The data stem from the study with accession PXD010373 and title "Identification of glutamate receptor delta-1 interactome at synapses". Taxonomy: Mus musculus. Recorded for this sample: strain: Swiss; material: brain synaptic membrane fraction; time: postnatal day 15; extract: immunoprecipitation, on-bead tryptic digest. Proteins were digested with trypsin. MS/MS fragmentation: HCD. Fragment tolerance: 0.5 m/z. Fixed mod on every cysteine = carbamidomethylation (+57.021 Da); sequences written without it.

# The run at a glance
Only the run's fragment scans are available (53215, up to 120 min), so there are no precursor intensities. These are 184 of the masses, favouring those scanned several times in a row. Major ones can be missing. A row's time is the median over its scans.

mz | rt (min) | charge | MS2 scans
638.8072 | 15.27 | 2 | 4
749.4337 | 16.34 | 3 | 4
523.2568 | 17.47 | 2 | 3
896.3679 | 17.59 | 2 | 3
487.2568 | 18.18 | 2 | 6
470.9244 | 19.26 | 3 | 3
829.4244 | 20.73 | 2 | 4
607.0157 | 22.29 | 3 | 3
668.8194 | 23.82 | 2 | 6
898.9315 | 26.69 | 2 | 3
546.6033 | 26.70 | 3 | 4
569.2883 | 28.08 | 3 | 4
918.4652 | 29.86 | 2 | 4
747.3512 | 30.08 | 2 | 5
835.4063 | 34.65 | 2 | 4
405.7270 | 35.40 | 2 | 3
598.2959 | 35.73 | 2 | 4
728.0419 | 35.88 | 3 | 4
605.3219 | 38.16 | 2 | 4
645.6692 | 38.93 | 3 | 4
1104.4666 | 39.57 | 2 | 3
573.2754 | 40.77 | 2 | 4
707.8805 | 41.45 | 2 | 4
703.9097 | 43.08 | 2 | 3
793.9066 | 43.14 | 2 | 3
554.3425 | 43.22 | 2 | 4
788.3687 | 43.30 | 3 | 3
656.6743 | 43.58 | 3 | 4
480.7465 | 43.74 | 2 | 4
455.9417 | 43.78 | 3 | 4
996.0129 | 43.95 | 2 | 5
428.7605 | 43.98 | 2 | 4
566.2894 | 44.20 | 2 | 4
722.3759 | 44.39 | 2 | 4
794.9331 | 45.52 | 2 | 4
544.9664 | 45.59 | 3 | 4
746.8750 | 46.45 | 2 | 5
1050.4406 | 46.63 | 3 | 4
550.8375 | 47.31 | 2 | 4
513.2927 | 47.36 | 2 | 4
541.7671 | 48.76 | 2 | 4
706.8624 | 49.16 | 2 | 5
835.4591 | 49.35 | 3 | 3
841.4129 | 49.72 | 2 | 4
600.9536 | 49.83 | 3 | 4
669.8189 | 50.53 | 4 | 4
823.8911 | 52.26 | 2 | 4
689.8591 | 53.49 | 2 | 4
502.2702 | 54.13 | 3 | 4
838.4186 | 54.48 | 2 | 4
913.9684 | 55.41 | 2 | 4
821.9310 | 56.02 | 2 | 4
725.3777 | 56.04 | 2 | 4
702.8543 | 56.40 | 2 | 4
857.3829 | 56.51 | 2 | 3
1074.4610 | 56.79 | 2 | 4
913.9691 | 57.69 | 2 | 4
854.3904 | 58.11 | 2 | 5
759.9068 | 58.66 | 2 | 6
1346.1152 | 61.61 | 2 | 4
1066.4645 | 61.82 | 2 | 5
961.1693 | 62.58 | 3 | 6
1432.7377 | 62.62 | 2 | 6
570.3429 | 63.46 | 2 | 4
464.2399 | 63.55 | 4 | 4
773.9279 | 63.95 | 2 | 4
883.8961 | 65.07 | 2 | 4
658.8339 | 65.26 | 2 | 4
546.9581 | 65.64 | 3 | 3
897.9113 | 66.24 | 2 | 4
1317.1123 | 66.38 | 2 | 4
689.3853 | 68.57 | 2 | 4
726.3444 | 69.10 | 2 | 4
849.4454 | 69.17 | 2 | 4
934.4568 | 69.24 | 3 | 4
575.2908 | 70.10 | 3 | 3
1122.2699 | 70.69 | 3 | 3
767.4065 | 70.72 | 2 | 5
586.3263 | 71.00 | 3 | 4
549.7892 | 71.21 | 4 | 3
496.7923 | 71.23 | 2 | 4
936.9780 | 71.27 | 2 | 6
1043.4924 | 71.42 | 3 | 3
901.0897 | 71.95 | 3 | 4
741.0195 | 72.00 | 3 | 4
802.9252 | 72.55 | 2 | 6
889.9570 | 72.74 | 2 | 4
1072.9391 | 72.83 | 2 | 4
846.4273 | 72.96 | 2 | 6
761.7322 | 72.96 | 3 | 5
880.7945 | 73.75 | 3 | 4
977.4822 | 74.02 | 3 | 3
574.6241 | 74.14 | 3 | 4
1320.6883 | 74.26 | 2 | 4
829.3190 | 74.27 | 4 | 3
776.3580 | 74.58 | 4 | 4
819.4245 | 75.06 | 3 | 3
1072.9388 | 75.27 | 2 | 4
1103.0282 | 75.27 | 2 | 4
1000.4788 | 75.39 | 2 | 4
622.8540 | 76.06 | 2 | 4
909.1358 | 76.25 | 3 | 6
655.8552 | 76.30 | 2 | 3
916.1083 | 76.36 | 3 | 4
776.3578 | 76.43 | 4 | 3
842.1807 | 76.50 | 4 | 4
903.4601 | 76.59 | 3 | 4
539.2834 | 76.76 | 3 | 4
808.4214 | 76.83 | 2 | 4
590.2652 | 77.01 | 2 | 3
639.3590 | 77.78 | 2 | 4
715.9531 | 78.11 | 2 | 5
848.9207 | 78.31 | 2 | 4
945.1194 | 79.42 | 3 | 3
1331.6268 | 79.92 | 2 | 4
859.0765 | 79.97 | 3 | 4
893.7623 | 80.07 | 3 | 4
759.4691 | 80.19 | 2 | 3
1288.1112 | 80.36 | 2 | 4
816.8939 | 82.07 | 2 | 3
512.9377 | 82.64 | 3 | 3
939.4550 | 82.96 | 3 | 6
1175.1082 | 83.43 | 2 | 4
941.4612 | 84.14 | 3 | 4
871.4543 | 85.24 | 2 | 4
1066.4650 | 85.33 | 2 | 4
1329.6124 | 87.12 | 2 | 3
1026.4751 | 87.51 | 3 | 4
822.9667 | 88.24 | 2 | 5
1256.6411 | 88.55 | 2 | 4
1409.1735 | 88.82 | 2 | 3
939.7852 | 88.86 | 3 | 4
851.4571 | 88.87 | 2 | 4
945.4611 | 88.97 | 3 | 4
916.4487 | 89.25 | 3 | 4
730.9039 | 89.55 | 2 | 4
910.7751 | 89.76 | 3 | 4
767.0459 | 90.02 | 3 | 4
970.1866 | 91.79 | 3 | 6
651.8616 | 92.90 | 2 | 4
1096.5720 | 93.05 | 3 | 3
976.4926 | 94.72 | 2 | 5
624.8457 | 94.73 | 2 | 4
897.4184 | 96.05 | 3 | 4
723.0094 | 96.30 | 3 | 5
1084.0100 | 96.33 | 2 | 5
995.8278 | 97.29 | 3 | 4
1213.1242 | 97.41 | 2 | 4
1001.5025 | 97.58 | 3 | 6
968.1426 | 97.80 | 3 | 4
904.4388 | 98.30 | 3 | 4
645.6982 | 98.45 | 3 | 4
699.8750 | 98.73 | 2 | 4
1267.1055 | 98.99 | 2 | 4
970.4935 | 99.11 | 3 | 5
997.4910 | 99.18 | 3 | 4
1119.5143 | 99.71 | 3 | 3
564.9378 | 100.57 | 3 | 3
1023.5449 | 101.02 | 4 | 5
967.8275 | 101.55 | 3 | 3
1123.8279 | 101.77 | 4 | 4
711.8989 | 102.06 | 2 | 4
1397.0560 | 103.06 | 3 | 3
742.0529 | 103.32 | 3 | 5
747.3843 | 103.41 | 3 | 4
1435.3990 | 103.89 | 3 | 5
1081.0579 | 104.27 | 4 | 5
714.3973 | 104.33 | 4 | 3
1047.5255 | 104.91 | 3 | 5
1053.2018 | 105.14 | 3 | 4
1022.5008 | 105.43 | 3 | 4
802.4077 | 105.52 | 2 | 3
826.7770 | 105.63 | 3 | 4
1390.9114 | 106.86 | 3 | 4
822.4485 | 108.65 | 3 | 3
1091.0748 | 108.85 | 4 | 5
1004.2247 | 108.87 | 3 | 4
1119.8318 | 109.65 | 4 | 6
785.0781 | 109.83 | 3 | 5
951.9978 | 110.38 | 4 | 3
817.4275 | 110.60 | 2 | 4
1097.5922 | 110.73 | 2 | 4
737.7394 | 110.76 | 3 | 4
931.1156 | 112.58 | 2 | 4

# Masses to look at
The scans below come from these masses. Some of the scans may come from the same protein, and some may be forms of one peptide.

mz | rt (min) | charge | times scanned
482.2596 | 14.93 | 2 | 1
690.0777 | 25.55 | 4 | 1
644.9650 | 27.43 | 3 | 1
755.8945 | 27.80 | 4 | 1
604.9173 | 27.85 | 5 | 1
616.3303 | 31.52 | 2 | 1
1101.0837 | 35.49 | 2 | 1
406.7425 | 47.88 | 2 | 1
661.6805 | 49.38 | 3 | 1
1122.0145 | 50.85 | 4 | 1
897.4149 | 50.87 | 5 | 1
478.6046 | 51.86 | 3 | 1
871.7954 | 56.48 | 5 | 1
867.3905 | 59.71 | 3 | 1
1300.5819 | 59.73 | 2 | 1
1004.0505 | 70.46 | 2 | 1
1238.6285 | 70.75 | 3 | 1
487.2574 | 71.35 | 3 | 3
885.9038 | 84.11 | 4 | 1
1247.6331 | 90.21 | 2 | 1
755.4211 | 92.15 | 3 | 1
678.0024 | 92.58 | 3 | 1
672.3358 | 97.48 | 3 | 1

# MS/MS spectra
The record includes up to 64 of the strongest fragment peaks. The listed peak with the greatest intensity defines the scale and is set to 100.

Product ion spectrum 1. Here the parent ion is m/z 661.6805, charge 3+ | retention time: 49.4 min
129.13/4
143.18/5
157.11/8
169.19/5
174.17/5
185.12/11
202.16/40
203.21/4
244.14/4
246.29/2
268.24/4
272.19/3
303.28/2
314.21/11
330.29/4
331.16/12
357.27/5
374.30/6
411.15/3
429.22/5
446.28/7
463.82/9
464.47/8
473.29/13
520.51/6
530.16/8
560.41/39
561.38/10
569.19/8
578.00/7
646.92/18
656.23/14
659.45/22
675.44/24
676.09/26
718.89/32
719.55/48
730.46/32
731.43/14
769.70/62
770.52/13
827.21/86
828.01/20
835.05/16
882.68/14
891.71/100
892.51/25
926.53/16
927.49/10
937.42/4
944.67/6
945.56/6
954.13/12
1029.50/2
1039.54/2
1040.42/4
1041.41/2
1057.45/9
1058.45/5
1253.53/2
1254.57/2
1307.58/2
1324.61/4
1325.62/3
Peak identities: y1-H2O = 157.11; a2 = 174.17; b2-NH3 = 185.12; b2 = 202.16; y2 = 246.29; a3 = 303.28; b3-NH3 = 314.21; y6^2 = 330.29; b3 = 331.16; y3-NH3 = 357.27; y3 = 374.30; b4-NH3 = 429.22; b4 = 446.28; y9^2 or b9-H2O^2 = 463.82; y4 = 473.29; b5-NH3 = 530.16; y5 = 560.41; y5 isotope = 561.38; b11^2 = 578.00; y12^2 = 646.92; y6 = 659.45; y13^2 = 675.44; y14^2 = 718.89; y7 = 730.46; y7 isotope = 731.43; y15^2 = 769.70; y16^2 = 827.21; y17-H2O^2 = 882.68; y17^2 = 891.71; y9 = 926.53; y9 isotope = 927.49; b10 = 1057.45; b10 isotope = 1058.45; b12 = 1253.53; b12 isotope = 1254.57; b13 = 1324.61; b13 isotope = 1325.62
Call: SNEDTSGPRLPVAVSVQAR (99%)
From: NAC-alpha domain-containing protein 1 (Nacad, Q5SWP3)

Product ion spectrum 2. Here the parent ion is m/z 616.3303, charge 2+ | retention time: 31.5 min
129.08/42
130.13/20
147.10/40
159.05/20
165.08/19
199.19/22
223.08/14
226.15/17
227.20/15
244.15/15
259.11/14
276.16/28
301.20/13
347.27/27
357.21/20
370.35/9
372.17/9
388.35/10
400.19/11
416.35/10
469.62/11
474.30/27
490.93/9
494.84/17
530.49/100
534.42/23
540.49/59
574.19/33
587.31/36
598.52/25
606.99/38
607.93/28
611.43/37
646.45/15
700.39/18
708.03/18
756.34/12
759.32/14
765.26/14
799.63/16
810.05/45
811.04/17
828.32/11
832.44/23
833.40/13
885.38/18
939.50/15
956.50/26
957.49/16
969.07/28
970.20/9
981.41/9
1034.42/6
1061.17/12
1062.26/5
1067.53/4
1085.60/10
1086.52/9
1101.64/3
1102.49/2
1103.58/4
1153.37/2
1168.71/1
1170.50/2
Peak identities: y1-H2O = 129.08; y1 = 147.10; b2 = 259.11; y2 = 276.16; b4 = 474.30; b5 = 587.31; prec-H2O^2 = 606.99; b6 = 700.39; b7 = 828.32; b8-NH3 = 939.50; b8 = 956.50; b8 isotope = 957.49; b9-H2O = 1067.53; b9 = 1085.60
Call: EENTLLKQEK (75%); alternatively GDAGVKELDSLK (10%)
From: Unconventional myosin-Va (Myo5a, Q99104), if the peptide is right

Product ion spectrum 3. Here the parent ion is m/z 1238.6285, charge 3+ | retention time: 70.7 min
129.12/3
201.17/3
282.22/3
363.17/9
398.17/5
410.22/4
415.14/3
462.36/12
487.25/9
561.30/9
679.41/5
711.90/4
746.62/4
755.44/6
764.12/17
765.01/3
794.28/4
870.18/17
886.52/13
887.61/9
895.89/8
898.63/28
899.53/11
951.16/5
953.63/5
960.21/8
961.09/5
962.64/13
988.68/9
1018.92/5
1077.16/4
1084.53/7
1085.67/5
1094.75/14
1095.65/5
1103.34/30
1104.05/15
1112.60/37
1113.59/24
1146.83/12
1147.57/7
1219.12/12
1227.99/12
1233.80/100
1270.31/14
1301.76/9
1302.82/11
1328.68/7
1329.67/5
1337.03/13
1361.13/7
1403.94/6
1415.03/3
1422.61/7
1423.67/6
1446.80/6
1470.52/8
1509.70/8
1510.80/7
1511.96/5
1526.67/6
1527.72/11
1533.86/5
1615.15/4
Peak identities: y3 = 363.17; y4 = 462.36; b5 = 487.25; y5 = 561.30; b15^2 = 711.90; b16^2 = 755.44; y14^2 = 764.12; y16^2 = 870.18; y8 = 886.52; y8 isotope = 887.61; b19^2 = 895.89; y17^2 = 898.63; b20-H2O^2 = 951.16; y18-H2O^2 = 953.63; b20^2 = 960.21; y18^2 = 962.64; b21^2 = 988.68; y19^2 = 1018.92; b11 = 1084.53; b23^2 = 1094.75; y21^2 = 1103.34; y10 = 1112.60; y10 isotope = 1113.59; y22^2 = 1146.83; b27^2 = 1301.76; y12 = 1328.68; y12 isotope = 1329.67; b15 = 1422.61; b15 isotope = 1423.67; y14 = 1526.67; b31^2 = 1527.72
Call: AKEGTPGLQDSPVAASPALQGPDPTSEPEPEVVVTSR (90%)
From: NAC-alpha domain-containing protein 1 (Nacad, Q5SWP3)

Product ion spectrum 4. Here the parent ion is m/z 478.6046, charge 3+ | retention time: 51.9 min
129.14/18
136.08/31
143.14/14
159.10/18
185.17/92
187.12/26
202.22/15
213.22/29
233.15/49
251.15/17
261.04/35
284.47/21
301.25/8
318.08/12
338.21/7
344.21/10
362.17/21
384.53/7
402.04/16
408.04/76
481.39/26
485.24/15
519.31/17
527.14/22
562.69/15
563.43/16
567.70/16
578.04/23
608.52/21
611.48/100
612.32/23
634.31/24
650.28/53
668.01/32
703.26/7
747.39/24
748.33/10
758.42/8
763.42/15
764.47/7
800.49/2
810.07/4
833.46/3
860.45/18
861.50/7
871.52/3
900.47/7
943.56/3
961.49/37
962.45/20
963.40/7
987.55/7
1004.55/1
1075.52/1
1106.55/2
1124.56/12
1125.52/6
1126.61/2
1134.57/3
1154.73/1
Peak identities: y1-H2O = 129.14; imm. Y = 136.08; a2 = 185.17; b2 = 213.22; b6^2 = 344.21; y10^3 = 408.04; y8^2 = 481.39; y4 = 519.31; y9^2 = 562.69; y10^2 = 611.48; y5 = 634.31; y6 = 747.39; y6 isotope = 748.33; b7 = 800.49; y7 = 860.45; y7 isotope = 861.50; y8-H2O = 943.56; y8 = 961.49; y8 isotope = 962.45; y9-H2O = 1106.55; y9 = 1124.56; y9 isotope = 1125.52
Call: LVPYTLLDDRTK (99%)
From: Ryanodine receptor 2 (Ryr2, E9Q401)

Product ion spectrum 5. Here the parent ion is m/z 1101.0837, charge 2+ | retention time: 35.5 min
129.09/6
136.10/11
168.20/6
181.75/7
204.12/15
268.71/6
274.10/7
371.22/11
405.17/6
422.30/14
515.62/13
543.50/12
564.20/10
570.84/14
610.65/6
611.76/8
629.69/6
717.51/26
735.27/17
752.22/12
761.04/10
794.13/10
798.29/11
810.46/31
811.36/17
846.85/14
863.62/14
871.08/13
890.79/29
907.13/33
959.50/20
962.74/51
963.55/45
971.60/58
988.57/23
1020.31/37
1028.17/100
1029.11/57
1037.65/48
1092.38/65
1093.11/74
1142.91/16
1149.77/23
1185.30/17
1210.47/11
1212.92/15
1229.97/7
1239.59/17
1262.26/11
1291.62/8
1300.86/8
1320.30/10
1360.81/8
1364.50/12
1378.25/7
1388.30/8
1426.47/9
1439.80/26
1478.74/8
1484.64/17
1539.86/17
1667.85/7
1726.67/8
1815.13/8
Peak identities: y1-H2O = 129.09; y3-H2O = 371.22; b3-NH3 = 405.17; b3 = 422.30; y6 = 717.51; y14-H2O^2 = 761.04; b7 = 863.62; y16^2 = 890.79; b16^2 = 907.13; b8 or b17-H2O^2 = 962.74; b17^2 = 971.60; b18^2 = 1028.17; prec-H2O^2 = 1092.38; y11 = 1239.59; y13 = 1439.80; b13 = 1484.64; b15-NH3 = 1667.85
Call: YEELQVTVGRHGDSLKEIK (90%)
From: Keratin, type II cytoskeletal 2 epidermal (KRT2, P35908, Homo sapiens) (or a close relative), a common contaminant

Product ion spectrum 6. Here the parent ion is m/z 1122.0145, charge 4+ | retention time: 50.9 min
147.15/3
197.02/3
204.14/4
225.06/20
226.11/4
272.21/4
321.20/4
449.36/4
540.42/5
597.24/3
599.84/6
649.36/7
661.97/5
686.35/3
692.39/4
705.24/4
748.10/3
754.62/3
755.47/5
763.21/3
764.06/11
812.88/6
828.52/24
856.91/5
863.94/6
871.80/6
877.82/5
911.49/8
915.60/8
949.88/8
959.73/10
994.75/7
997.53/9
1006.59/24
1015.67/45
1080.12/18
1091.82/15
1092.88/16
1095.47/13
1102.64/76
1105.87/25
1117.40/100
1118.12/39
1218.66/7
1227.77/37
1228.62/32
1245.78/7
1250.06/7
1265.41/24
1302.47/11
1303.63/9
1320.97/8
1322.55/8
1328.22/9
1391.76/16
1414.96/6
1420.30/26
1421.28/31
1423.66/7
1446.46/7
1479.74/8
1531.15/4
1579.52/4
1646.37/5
Peak identities: y1 = 147.15; a2 = 197.02; b2 = 225.06; y4 = 449.36; y10^2 = 540.42; y11^2 = 597.24; b10^2 = 599.84; y6 = 649.36; y12^2 = 661.97; y14^2 = 748.10; b13^2 = 764.06; b14^2 or b7 = 828.52; b15^2 = 871.80; b16^2 = 915.60; b26^3 = 997.53; b18-H2O^2 = 1006.59; b18^2 = 1015.67; b29-H2O^3 or b29-NH3^3 = 1091.82; prec-H2O^4 = 1117.40; y22-H2O^2 = 1218.66; y22^2 = 1227.77; y34^3 = 1265.41; y12 = 1322.55; y37^3 = 1391.76; y38^3 = 1420.30; y13 = 1423.66; y29^2 = 1579.52
Call: SHSTYDHVRDQTVESSSLPMESQEEEATENSTLESLSSKK at M+2 (75%); alternatively SHSTYDHVRDQTVESSSLPMESQ[Deamidated]EEEATENSTLESLSSKK at M+1 (15%)
From: Metabotropic glycine receptor (Gpr158, Q8C419)

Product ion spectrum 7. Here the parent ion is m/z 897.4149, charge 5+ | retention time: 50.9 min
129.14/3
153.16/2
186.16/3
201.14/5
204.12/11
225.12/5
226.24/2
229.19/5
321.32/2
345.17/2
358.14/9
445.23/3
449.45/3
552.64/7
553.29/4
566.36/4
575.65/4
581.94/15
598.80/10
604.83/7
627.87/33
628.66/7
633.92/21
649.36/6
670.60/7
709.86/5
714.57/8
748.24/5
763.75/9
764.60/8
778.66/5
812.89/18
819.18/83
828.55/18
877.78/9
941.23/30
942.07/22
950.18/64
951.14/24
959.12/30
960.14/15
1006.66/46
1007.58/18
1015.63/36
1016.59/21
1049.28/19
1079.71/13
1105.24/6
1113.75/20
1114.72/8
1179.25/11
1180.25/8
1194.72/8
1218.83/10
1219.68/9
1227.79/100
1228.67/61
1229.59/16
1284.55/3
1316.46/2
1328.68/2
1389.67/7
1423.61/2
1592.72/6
Peak identities: y1-H2O = 129.14; b2 = 225.12; y3-NH3 = 345.17; y4 = 449.45; y6 = 649.36; b12^2 = 714.57; b13^2 = 763.75; y7 = 778.66; y15^2 or y22-H2O^3 = 812.89; y22^3 = 819.18; b14^2 or b7 = 828.55; b17^2 = 959.12; b18-H2O^2 = 1006.66; b18^2 = 1015.63; y19^2 = 1049.28; y10 = 1079.71; y20^2 = 1113.75; y21^2 = 1179.25; y22-H2O^2 = 1218.83; y22^2 = 1227.79; y13 = 1423.61
Call: SHSTYDHVRDQTVESSSLPMESQEEEATENSTLESLSSKK (98%)
From: Metabotropic glycine receptor (Gpr158, Q8C419)

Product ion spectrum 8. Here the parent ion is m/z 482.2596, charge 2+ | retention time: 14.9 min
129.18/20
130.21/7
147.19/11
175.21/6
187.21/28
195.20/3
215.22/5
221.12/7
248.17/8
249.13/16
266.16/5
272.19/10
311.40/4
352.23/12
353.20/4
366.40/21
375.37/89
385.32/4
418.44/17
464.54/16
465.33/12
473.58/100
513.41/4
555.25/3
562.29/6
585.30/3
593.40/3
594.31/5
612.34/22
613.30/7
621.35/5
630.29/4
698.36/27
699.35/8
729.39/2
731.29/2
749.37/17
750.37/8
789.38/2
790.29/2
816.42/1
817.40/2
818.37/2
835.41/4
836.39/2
Peak identities: y1 = 175.21; b2-H2O = 248.17; b2-NH3 = 249.13; b2 = 266.16; y2 = 272.19; y3 = 385.32; y7^2 = 418.44; prec-H2O^2 = 473.58; y4 = 513.41; b5-NH3 = 562.29; y6 = 698.36; y6 isotope = 699.35; b7 = 789.38; y7 = 835.41; y7 isotope = 836.39
Call: QHGQQLPR (99%)
From: Metabotropic glycine receptor (Gpr158, Q8C419)

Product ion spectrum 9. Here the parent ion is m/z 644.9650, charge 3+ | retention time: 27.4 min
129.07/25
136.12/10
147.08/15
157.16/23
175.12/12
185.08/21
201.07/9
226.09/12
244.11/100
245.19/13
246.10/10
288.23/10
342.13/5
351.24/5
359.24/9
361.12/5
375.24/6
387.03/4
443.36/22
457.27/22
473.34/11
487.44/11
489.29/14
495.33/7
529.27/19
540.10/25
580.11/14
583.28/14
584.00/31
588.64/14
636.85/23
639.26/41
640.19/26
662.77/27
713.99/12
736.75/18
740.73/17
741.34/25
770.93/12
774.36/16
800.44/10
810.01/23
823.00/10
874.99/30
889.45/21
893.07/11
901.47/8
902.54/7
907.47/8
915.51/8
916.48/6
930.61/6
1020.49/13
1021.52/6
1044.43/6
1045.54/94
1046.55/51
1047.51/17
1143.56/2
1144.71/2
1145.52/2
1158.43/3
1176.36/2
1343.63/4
Peak identities: a2 or y1-H2O = 157.16; y1 = 175.12; b2 = 185.08; y2-H2O = 244.11; a3 = 288.23; y3 = 375.24; b8^2 = 457.27; y4 = 489.29; y14^3 = 540.10; b10^2 = 580.11; y15^3 = 584.00; prec-H2O^3 = 639.26; b13-H2O^2 = 713.99; y13^2 = 740.73; b14-H2O^2 = 770.93; y7 = 774.36; y14-H2O^2 = 800.44; y15^2 = 874.99; y8 = 889.45; y9 = 1020.49; y9 isotope = 1021.52; b9 = 1044.43; y12 = 1343.63
Call: AIMHHEGHMDDGLNLSR (99%)
From: Ryanodine receptor 2 (Ryr2, E9Q401)

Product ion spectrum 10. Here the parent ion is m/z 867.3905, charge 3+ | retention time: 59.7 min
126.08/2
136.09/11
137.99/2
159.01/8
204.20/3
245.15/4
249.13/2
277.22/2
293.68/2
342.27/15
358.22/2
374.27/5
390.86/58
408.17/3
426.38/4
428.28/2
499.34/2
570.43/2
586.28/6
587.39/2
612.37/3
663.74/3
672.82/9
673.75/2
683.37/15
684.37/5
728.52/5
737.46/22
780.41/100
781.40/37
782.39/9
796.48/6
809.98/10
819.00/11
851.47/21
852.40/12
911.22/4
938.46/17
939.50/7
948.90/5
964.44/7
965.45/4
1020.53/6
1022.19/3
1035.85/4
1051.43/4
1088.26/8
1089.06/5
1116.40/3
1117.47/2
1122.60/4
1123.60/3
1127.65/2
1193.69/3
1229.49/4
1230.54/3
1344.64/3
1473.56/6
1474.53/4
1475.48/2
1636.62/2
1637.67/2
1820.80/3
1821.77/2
Peak identities: imm. Y = 136.09; imm. W = 159.01; y4^2 = 245.15; y5^2 = 293.68; y6^2 = 342.27; y3 = 374.27; y7^2 = 390.86; y8^2 = 426.38; y5 = 586.28; y5 isotope = 587.39; b12-H2O^2 = 663.74; b12^2 = 672.82; y6 = 683.37; y6 isotope = 684.37; b13-H2O^2 = 728.52; b13^2 = 737.46; y7 = 780.41; y7 isotope = 781.40; b14-H2O^2 = 809.98; b14^2 = 819.00; y8 = 851.47; y8 isotope = 852.40; y9 = 964.44; y9 isotope = 965.45; b10 = 1116.40; b10 isotope = 1117.47; y10 = 1127.65; b11 = 1229.49; b11 isotope = 1230.54; b12 = 1344.64; b13 = 1473.56; b13 isotope = 1474.53; b14 = 1636.62; b14 isotope = 1637.67; b16 = 1820.80; b16 isotope = 1821.77
Call: WESHGESSSELDEYLAPPPDAQR (99%)
From: NAC-alpha domain-containing protein 1 (Nacad, Q5SWP3)

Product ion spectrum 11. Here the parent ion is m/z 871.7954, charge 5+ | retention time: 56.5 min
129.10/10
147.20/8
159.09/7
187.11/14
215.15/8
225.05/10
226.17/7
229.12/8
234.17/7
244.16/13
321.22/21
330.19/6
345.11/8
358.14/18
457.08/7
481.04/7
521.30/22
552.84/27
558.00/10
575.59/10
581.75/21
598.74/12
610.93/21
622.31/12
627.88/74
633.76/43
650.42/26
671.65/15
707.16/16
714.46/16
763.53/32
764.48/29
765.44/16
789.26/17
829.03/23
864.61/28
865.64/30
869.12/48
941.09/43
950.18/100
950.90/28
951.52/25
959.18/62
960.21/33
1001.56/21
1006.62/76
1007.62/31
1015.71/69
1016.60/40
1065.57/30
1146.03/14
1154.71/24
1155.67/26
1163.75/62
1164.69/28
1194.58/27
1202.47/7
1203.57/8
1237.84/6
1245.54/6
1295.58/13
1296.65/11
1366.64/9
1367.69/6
Against scan 7, this peptide measures about 128.10 Da lighter. Shared peaks include scan 7's b2, b12^2, b17^2 and b18^2. Moved by the same mass: that scan's y4 to 321.22 (y3 here), y6 to 521.30 (y5 here), y7 to 650.42 (y6 here), y10 to 951.52 (y9 here), y13 to 1295.58 (y12 here).
Peak identities: y1-H2O = 129.10; y1 = 147.20; b2 = 225.05; y2 = 234.17; y3 = 321.22; y5 = 521.30; y6 = 650.42; b12^2 = 714.46; y7 = 763.53; y8 = 864.61; y9 = 951.52; b17^2 = 959.18; b18^2 = 1015.71; y10 = 1065.57; y21-H2O^2 = 1154.71; y21^2 = 1163.75; y11 = 1194.58; b22^2 = 1237.84; y12 = 1295.58; y12 isotope = 1296.65
Call: SHSTYDHVRDQTVESSSLPMESQEEEATENSTLESLSSK (99%)
From: Metabotropic glycine receptor (Gpr158, Q8C419)

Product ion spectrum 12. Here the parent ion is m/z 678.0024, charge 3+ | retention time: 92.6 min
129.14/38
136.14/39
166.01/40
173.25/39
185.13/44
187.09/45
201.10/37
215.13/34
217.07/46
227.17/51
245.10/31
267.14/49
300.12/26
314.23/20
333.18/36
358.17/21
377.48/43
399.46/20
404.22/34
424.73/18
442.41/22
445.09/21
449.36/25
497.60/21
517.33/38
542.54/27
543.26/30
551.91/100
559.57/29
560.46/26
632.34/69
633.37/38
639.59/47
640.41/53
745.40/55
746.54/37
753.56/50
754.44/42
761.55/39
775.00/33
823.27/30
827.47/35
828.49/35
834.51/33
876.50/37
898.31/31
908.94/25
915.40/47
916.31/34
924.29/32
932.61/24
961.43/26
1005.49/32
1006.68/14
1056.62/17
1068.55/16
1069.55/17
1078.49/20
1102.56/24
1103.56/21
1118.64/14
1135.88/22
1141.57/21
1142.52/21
Peak identities: y1 = 166.01; b2 = 185.13; y2 = 267.14; b9^2 = 497.60; b5 = 542.54; y5 = 640.41; y13^2 = 745.40; y6 = 753.56; y16^2 = 924.29
Call: ALKDNHSDIVNAIMELTM[Oxidation] at M+1 (95%)
From: NAC-alpha domain-containing protein 1 (Nacad, Q5SWP3)

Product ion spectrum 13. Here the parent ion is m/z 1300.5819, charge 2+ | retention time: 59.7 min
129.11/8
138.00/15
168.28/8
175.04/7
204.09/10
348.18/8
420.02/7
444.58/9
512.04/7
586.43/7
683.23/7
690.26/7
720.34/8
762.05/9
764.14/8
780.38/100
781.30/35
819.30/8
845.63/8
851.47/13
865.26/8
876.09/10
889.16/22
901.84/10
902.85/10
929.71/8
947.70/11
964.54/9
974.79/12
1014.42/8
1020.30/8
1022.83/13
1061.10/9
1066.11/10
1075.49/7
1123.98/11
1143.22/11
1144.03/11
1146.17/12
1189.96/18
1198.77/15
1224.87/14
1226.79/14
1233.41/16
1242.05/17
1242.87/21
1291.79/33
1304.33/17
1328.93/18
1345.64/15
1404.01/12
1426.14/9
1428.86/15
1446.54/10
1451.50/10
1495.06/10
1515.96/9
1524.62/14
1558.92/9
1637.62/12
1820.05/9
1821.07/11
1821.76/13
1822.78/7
Same neutral mass as scan 10, at another charge and at about the same time. Shared peaks include scan 10's y5, y6, y7, y8 and y9.
Peak identities: y1 = 175.04; a4 = 512.04; y5 = 586.43; y6 = 683.23; y7 = 780.38; y7 isotope = 781.30; y8 = 851.47; y9 = 964.54; y21^2 = 1143.22; y22-H2O^2 = 1198.77; prec-H2O^2 = 1291.79
Call: WESHGESSSELDEYLAPPPDAQR (90%)
From: NAC-alpha domain-containing protein 1 (Nacad, Q5SWP3)

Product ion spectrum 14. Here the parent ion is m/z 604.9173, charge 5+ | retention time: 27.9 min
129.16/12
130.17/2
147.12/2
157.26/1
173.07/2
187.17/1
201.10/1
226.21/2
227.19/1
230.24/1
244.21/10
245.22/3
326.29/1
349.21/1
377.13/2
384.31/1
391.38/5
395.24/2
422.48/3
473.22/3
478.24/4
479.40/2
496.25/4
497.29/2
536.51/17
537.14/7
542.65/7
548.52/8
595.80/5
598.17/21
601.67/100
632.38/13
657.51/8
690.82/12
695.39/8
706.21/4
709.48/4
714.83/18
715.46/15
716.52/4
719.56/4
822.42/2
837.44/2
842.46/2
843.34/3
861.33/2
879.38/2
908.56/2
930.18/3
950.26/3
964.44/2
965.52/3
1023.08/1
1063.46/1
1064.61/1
Peak identities: y1-H2O = 129.16; y1 = 147.12; y2-H2O = 226.21; y2 = 244.21; b5-H2O = 478.24; b5 = 496.25; y16^3 = 548.52; prec-H2O^5 = 601.67; b7-H2O = 632.38; y21^3 = 714.83; y18^2 = 930.18
Call: EAGHTPGTKPSVSEAHQELGVASGPRPVPK (98%)
From: NAC-alpha domain-containing protein 1 (Nacad, Q5SWP3)

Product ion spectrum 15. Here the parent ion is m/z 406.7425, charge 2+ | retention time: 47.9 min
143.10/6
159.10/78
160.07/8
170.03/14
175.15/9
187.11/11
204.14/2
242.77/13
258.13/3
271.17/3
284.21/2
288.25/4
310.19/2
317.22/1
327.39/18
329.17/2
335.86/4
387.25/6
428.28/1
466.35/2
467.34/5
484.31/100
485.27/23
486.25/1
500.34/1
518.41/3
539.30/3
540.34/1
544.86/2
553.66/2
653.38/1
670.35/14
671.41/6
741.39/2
Peak identities: b2 = 143.10; imm. W = 159.10; y1 = 175.15; y4^2 = 242.77; y2-NH3 = 271.17; y2 = 288.25; b3 = 329.17; y5^2 = 335.86; y3 = 387.25; y4-NH3 = 467.34; y4 = 484.31; y4 isotope = 485.27; y5 = 670.35; y5 isotope = 671.41
Call: AAWPVLR (99%)
From: NAC-alpha domain-containing protein 1 (Nacad, Q5SWP3)

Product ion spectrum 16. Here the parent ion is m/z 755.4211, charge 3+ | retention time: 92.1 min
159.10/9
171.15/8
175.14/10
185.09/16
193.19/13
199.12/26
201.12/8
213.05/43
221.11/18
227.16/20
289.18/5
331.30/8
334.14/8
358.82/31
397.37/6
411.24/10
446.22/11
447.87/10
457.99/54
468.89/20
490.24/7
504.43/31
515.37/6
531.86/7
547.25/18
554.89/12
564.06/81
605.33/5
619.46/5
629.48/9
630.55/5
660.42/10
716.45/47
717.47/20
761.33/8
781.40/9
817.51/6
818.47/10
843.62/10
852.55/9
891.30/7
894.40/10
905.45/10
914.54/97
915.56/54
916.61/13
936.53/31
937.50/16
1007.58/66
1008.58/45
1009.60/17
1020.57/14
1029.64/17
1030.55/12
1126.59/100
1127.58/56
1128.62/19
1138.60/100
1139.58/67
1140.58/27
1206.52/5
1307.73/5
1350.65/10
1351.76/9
Peak identities: y1 = 175.14; a2 = 199.12; b2 = 227.16; y6^2 = 358.82; b7^2 = 411.24; y8^2 = 457.99; b8^2 = 468.89; b9^2 = 504.43; y9^2 = 515.37; y10-H2O^2 = 554.89; y10^2 = 564.06; y5 = 619.46; y11^2 = 629.48; y6 = 716.45; y6 isotope = 717.47; y7 = 817.51; y8 = 914.54; y8 isotope = 915.56; b8 = 936.53; b8 isotope = 937.50; b9 = 1007.58; b9 isotope = 1008.58; y9 = 1029.64; y9 isotope = 1030.55; y10 = 1126.59; y10 isotope = 1127.58; b10 = 1138.60; b10 isotope = 1139.58; b12 = 1350.65; b12 isotope = 1351.76
Call: LLLREPVDAMPDPTPFLLAR (99%)
From: Coiled-coil domain-containing protein 92 (Ccdc92, Q8VDN4)

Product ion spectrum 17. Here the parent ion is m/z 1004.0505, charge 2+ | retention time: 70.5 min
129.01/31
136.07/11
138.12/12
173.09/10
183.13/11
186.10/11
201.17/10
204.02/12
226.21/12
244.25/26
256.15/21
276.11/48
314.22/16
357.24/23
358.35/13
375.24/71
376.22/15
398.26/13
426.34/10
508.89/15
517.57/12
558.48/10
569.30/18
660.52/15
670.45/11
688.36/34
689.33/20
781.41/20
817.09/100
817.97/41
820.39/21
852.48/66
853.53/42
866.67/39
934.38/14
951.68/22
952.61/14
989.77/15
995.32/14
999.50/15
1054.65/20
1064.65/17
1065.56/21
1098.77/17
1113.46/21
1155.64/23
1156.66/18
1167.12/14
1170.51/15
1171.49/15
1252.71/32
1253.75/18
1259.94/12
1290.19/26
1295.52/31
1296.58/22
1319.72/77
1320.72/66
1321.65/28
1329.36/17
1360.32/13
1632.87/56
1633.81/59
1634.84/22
Peak identities: b2 = 276.11; b3-H2O = 357.24; b3 = 375.24; b3 isotope = 376.22; y4 = 426.34; y13^2 or a6 = 660.52; b6-H2O = 670.45; b6 = 688.36; b6 isotope = 689.33; y16^2 = 817.09; y8 = 852.48; y8 isotope = 853.53; y17^2 = 866.67; prec-H2O^2 = 995.32; y10 = 1064.65; b11 = 1155.64; b11 isotope = 1156.66; b12 = 1252.71; b12 isotope = 1253.75; y13 = 1319.72; y13 isotope = 1320.72; y16 = 1632.87; y16 isotope = 1633.81
Call: FKVPSEPSALVPELSPGPR (90%)
From: NAC-alpha domain-containing protein 1 (Nacad, Q5SWP3)

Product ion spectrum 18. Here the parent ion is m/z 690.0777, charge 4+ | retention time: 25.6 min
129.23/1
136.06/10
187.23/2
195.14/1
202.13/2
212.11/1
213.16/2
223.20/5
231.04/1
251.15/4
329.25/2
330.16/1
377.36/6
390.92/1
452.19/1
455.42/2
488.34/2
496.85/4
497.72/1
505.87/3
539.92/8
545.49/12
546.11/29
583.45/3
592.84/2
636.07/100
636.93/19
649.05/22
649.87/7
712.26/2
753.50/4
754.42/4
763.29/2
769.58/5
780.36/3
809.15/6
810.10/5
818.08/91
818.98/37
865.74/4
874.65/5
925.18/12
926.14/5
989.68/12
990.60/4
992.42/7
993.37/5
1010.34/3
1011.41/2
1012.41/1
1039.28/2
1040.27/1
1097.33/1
Peak identities: imm. Y = 136.06; a2 = 223.20; b2 = 251.15; y6^2 = 377.36; y15^3 = 583.45; y12^2 = 712.26; y6 = 753.50; b7-NH3 = 763.29; b7 = 780.36; y14^2 = 818.08; y15^2 = 874.65; y16^2 = 925.18; y17^2 = 989.68; b9-H2O = 992.42; b9 = 1010.34; y18^2 = 1039.28
Call: YSNSDNVETIPNSGHMEEPRKPQK (99%)
From: Metabotropic glycine receptor (Gpr158, Q8C419)

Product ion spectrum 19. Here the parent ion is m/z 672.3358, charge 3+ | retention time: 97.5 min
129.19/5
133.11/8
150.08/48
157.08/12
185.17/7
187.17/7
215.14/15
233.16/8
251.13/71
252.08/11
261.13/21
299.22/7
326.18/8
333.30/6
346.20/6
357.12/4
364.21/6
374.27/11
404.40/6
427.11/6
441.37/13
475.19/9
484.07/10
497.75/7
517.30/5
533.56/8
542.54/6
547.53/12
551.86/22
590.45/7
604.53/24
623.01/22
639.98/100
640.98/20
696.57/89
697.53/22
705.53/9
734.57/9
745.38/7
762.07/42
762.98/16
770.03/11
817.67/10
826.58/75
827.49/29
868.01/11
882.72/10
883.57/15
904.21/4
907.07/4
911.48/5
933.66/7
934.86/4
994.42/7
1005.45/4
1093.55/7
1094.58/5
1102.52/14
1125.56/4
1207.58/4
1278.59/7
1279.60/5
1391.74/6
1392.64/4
Peak identities: y1 = 150.08; a2 or b3^2 = 157.08; b2 = 185.17; y2-H2O = 233.16; y2 = 251.13; y3-H2O = 346.20; y3 = 364.21; b8^2 = 441.37; y4-H2O = 475.19; b9^2 = 497.75; b5 = 542.54; b10^2 = 547.53; b11^2 = 604.53; b17^3 = 623.01; b12^2 = 639.98; b13^2 = 696.57; b14^2 = 762.07; b15-H2O^2 = 817.67; b15^2 = 826.58; b16^2 = 882.72; y16-H2O^2 = 907.07; b17^2 = 933.66; b9 = 994.42; b10 = 1093.55; b10 isotope = 1094.58; b11 = 1207.58; b12 = 1278.59; b12 isotope = 1279.60; b13 = 1391.74; b13 isotope = 1392.64
Call: ALKDNHSDIVNAIMELTM (99%)
From: NAC-alpha domain-containing protein 1 (Nacad, Q5SWP3)

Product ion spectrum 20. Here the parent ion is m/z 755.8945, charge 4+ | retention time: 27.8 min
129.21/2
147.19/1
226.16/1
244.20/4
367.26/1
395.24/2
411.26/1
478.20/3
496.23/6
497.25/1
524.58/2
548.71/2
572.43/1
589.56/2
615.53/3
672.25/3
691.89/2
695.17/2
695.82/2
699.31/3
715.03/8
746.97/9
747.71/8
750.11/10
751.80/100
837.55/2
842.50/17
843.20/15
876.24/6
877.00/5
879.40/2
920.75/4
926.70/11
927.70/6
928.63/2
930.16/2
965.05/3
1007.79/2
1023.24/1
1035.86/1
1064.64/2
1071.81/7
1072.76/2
Same neutral mass as scan 14, at another charge and at about the same time. Shared peaks include scan 14's b5, y2, y18^2 and y21^3.
Peak identities: y1-H2O = 129.21; y2 = 244.20; b4 = 395.24; b5-H2O = 478.20; b5 = 496.23; b5 isotope = 497.25; y21^3 = 715.03; prec-H2O^4 = 751.80; y25^3 = 842.50; y26^3 = 876.24; b9 = 879.40; b28^3 = 926.70; y18^2 = 930.16; y21^2 = 1071.81
Call: EAGHTPGTKPSVSEAHQELGVASGPRPVPK (99%)
From: NAC-alpha domain-containing protein 1 (Nacad, Q5SWP3)

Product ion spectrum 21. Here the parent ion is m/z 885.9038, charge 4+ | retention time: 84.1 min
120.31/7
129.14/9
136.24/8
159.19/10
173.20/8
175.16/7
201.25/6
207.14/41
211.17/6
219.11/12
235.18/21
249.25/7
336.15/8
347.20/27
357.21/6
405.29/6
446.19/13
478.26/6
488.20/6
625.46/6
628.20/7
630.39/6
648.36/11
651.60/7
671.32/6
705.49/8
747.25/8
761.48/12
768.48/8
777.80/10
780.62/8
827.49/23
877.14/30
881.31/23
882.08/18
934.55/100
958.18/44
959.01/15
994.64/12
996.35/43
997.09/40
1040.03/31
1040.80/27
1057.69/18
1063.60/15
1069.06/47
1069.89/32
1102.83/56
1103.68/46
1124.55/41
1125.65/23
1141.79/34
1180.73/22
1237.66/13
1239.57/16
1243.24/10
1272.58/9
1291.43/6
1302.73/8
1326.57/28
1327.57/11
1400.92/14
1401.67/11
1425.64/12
Peak identities: y1-H2O = 129.14; imm. Y = 136.24; b4 = 478.26; b21^2 = 1243.24; b11 = 1326.57; b11 isotope = 1327.57; y12 or b12 = 1425.64
Call: ETCSCLYNINAVPEEPHTIQQDMLCAGYVK (50%)
From: Prostasin (Prss8, Q9ESD1), if the peptide is right

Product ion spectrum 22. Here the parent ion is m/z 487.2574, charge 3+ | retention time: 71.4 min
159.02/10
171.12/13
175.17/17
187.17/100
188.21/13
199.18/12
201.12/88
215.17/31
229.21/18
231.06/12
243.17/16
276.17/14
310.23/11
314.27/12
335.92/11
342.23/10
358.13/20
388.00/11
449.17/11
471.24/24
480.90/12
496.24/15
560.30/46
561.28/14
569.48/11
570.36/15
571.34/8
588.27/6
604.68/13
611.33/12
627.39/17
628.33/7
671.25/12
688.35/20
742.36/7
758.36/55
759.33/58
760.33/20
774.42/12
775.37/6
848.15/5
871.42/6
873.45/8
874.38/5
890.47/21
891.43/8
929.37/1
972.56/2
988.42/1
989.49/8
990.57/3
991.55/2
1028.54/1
Peak identities: y1 = 175.17; a2 = 201.12; b2 = 229.21; y2 = 276.17; y6-H2O^2 = 335.92; b6-H2O^2 = 342.23; b3 = 358.13; b4 = 471.24; y5 = 560.30; y5 isotope = 561.28; b5 = 570.36; y6 = 688.35; y7-NH3 = 742.36; y7 = 759.33; y7 isotope = 760.33; y8-NH3 = 873.45; y8-NH3 isotope = 874.38; y8 = 890.47; y8 isotope = 891.43; y9-NH3 = 972.56; y9 = 989.49; y9 isotope = 990.57
Call: DIELVMAQANVTR (99%)
From: NAC-alpha domain-containing protein 1 (Nacad, Q5SWP3)

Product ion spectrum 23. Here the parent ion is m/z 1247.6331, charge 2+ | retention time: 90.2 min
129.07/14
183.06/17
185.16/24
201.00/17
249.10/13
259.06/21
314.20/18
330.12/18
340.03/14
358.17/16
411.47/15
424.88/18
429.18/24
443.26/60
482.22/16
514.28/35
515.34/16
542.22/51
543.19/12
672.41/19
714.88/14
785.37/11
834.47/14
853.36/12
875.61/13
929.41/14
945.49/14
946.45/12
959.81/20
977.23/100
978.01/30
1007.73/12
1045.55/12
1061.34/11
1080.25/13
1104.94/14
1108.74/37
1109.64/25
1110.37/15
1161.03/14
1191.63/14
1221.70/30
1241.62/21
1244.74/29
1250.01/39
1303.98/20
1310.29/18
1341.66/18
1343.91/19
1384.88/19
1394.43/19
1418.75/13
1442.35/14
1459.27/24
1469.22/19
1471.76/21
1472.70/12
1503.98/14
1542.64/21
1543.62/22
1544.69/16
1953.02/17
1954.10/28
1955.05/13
Peak identities: y1-H2O = 129.07; b2 = 185.16; b3 = 314.20; b4 = 443.26; a5 = 514.28; b5 = 542.22; b5 isotope = 543.19; y5 = 672.41; b8 = 853.36; y8 = 945.49; y17^2 = 977.23; y9 = 1108.74; y9 isotope = 1109.64; y10 = 1221.70; y12 = 1471.76; y12 isotope = 1472.70; y17 = 1953.02
Call: LAEEVPVDVASYLYTGDFHQLK (99%)
From: Metabotropic glycine receptor (Gpr158, Q8C419)

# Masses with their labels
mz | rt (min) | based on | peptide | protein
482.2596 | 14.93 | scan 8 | QHGQQLPR | Gpr158
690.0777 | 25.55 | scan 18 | YSNSDNVETIPNSGHMEEPRKPQK | Gpr158
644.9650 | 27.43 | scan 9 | AIMHHEGHMDDGLNLSR | Ryr2
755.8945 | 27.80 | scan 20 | EAGHTPGTKPSVSEAHQELGVASGPRPVPK | Nacad
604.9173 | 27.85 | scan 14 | EAGHTPGTKPSVSEAHQELGVASGPRPVPK | Nacad
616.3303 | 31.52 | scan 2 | EENTLLKQEK (uncertain) | Myo5a, if the peptide is right
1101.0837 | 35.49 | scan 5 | YEELQVTVGRHGDSLKEIK | KRT2 of Homo sapiens (or a close relative), a contaminant
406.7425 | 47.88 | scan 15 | AAWPVLR | Nacad
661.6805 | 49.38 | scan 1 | SNEDTSGPRLPVAVSVQAR | Nacad
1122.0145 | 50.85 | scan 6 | SHSTYDHVRDQTVESSSLPMESQEEEATENSTLESLSSKK at M+2 (uncertain) | Gpr158
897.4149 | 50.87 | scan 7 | SHSTYDHVRDQTVESSSLPMESQEEEATENSTLESLSSKK | Gpr158
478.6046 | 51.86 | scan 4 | LVPYTLLDDRTK | Ryr2
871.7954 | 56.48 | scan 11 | SHSTYDHVRDQTVESSSLPMESQEEEATENSTLESLSSK | Gpr158
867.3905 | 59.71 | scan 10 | WESHGESSSELDEYLAPPPDAQR | Nacad
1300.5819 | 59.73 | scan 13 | WESHGESSSELDEYLAPPPDAQR | Nacad
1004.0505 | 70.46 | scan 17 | FKVPSEPSALVPELSPGPR | Nacad
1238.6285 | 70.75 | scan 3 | AKEGTPGLQDSPVAASPALQGPDPTSEPEPEVVVTSR | Nacad
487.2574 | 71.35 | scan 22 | DIELVMAQANVTR | Nacad
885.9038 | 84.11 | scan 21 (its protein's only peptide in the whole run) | ETCSCLYNINAVPEEPHTIQQDMLCAGYVK (only a guess) | Prss8, if the peptide is right (rests on one peptide)
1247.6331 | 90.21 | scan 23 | LAEEVPVDVASYLYTGDFHQLK | Gpr158
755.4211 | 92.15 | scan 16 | LLLREPVDAMPDPTPFLLAR | Ccdc92
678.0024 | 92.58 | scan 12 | ALKDNHSDIVNAIMELTM[Oxidation] at M+1 | Nacad
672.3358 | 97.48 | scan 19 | ALKDNHSDIVNAIMELTM | Nacad

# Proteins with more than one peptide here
- Scans 1, 3, 10, 12, 13, 14, 15, 17, 19, 20 and 22: 8 peptides of NAC-alpha domain-containing protein 1 (Nacad, Q5SWP3). These scans cover residues 201-207, 728-764, 889-918, 1052-1070, 1283-1305, 1427-1445, 1469-1481 and 1487-1504 of its 1504 residues.
- Scans 4 and 9: 2 peptides of Ryanodine receptor 2 (Ryr2, E9Q401). These scans cover residues 391-407 and 1032-1043 of its 4966 residues.
- Scans 6, 7, 8, 11, 18 and 23: 5 peptides of Metabotropic glycine receptor (Gpr158, Q8C419). These scans cover residues 44-51, 74-95, 817-856 and 943-966 of its 1200 residues.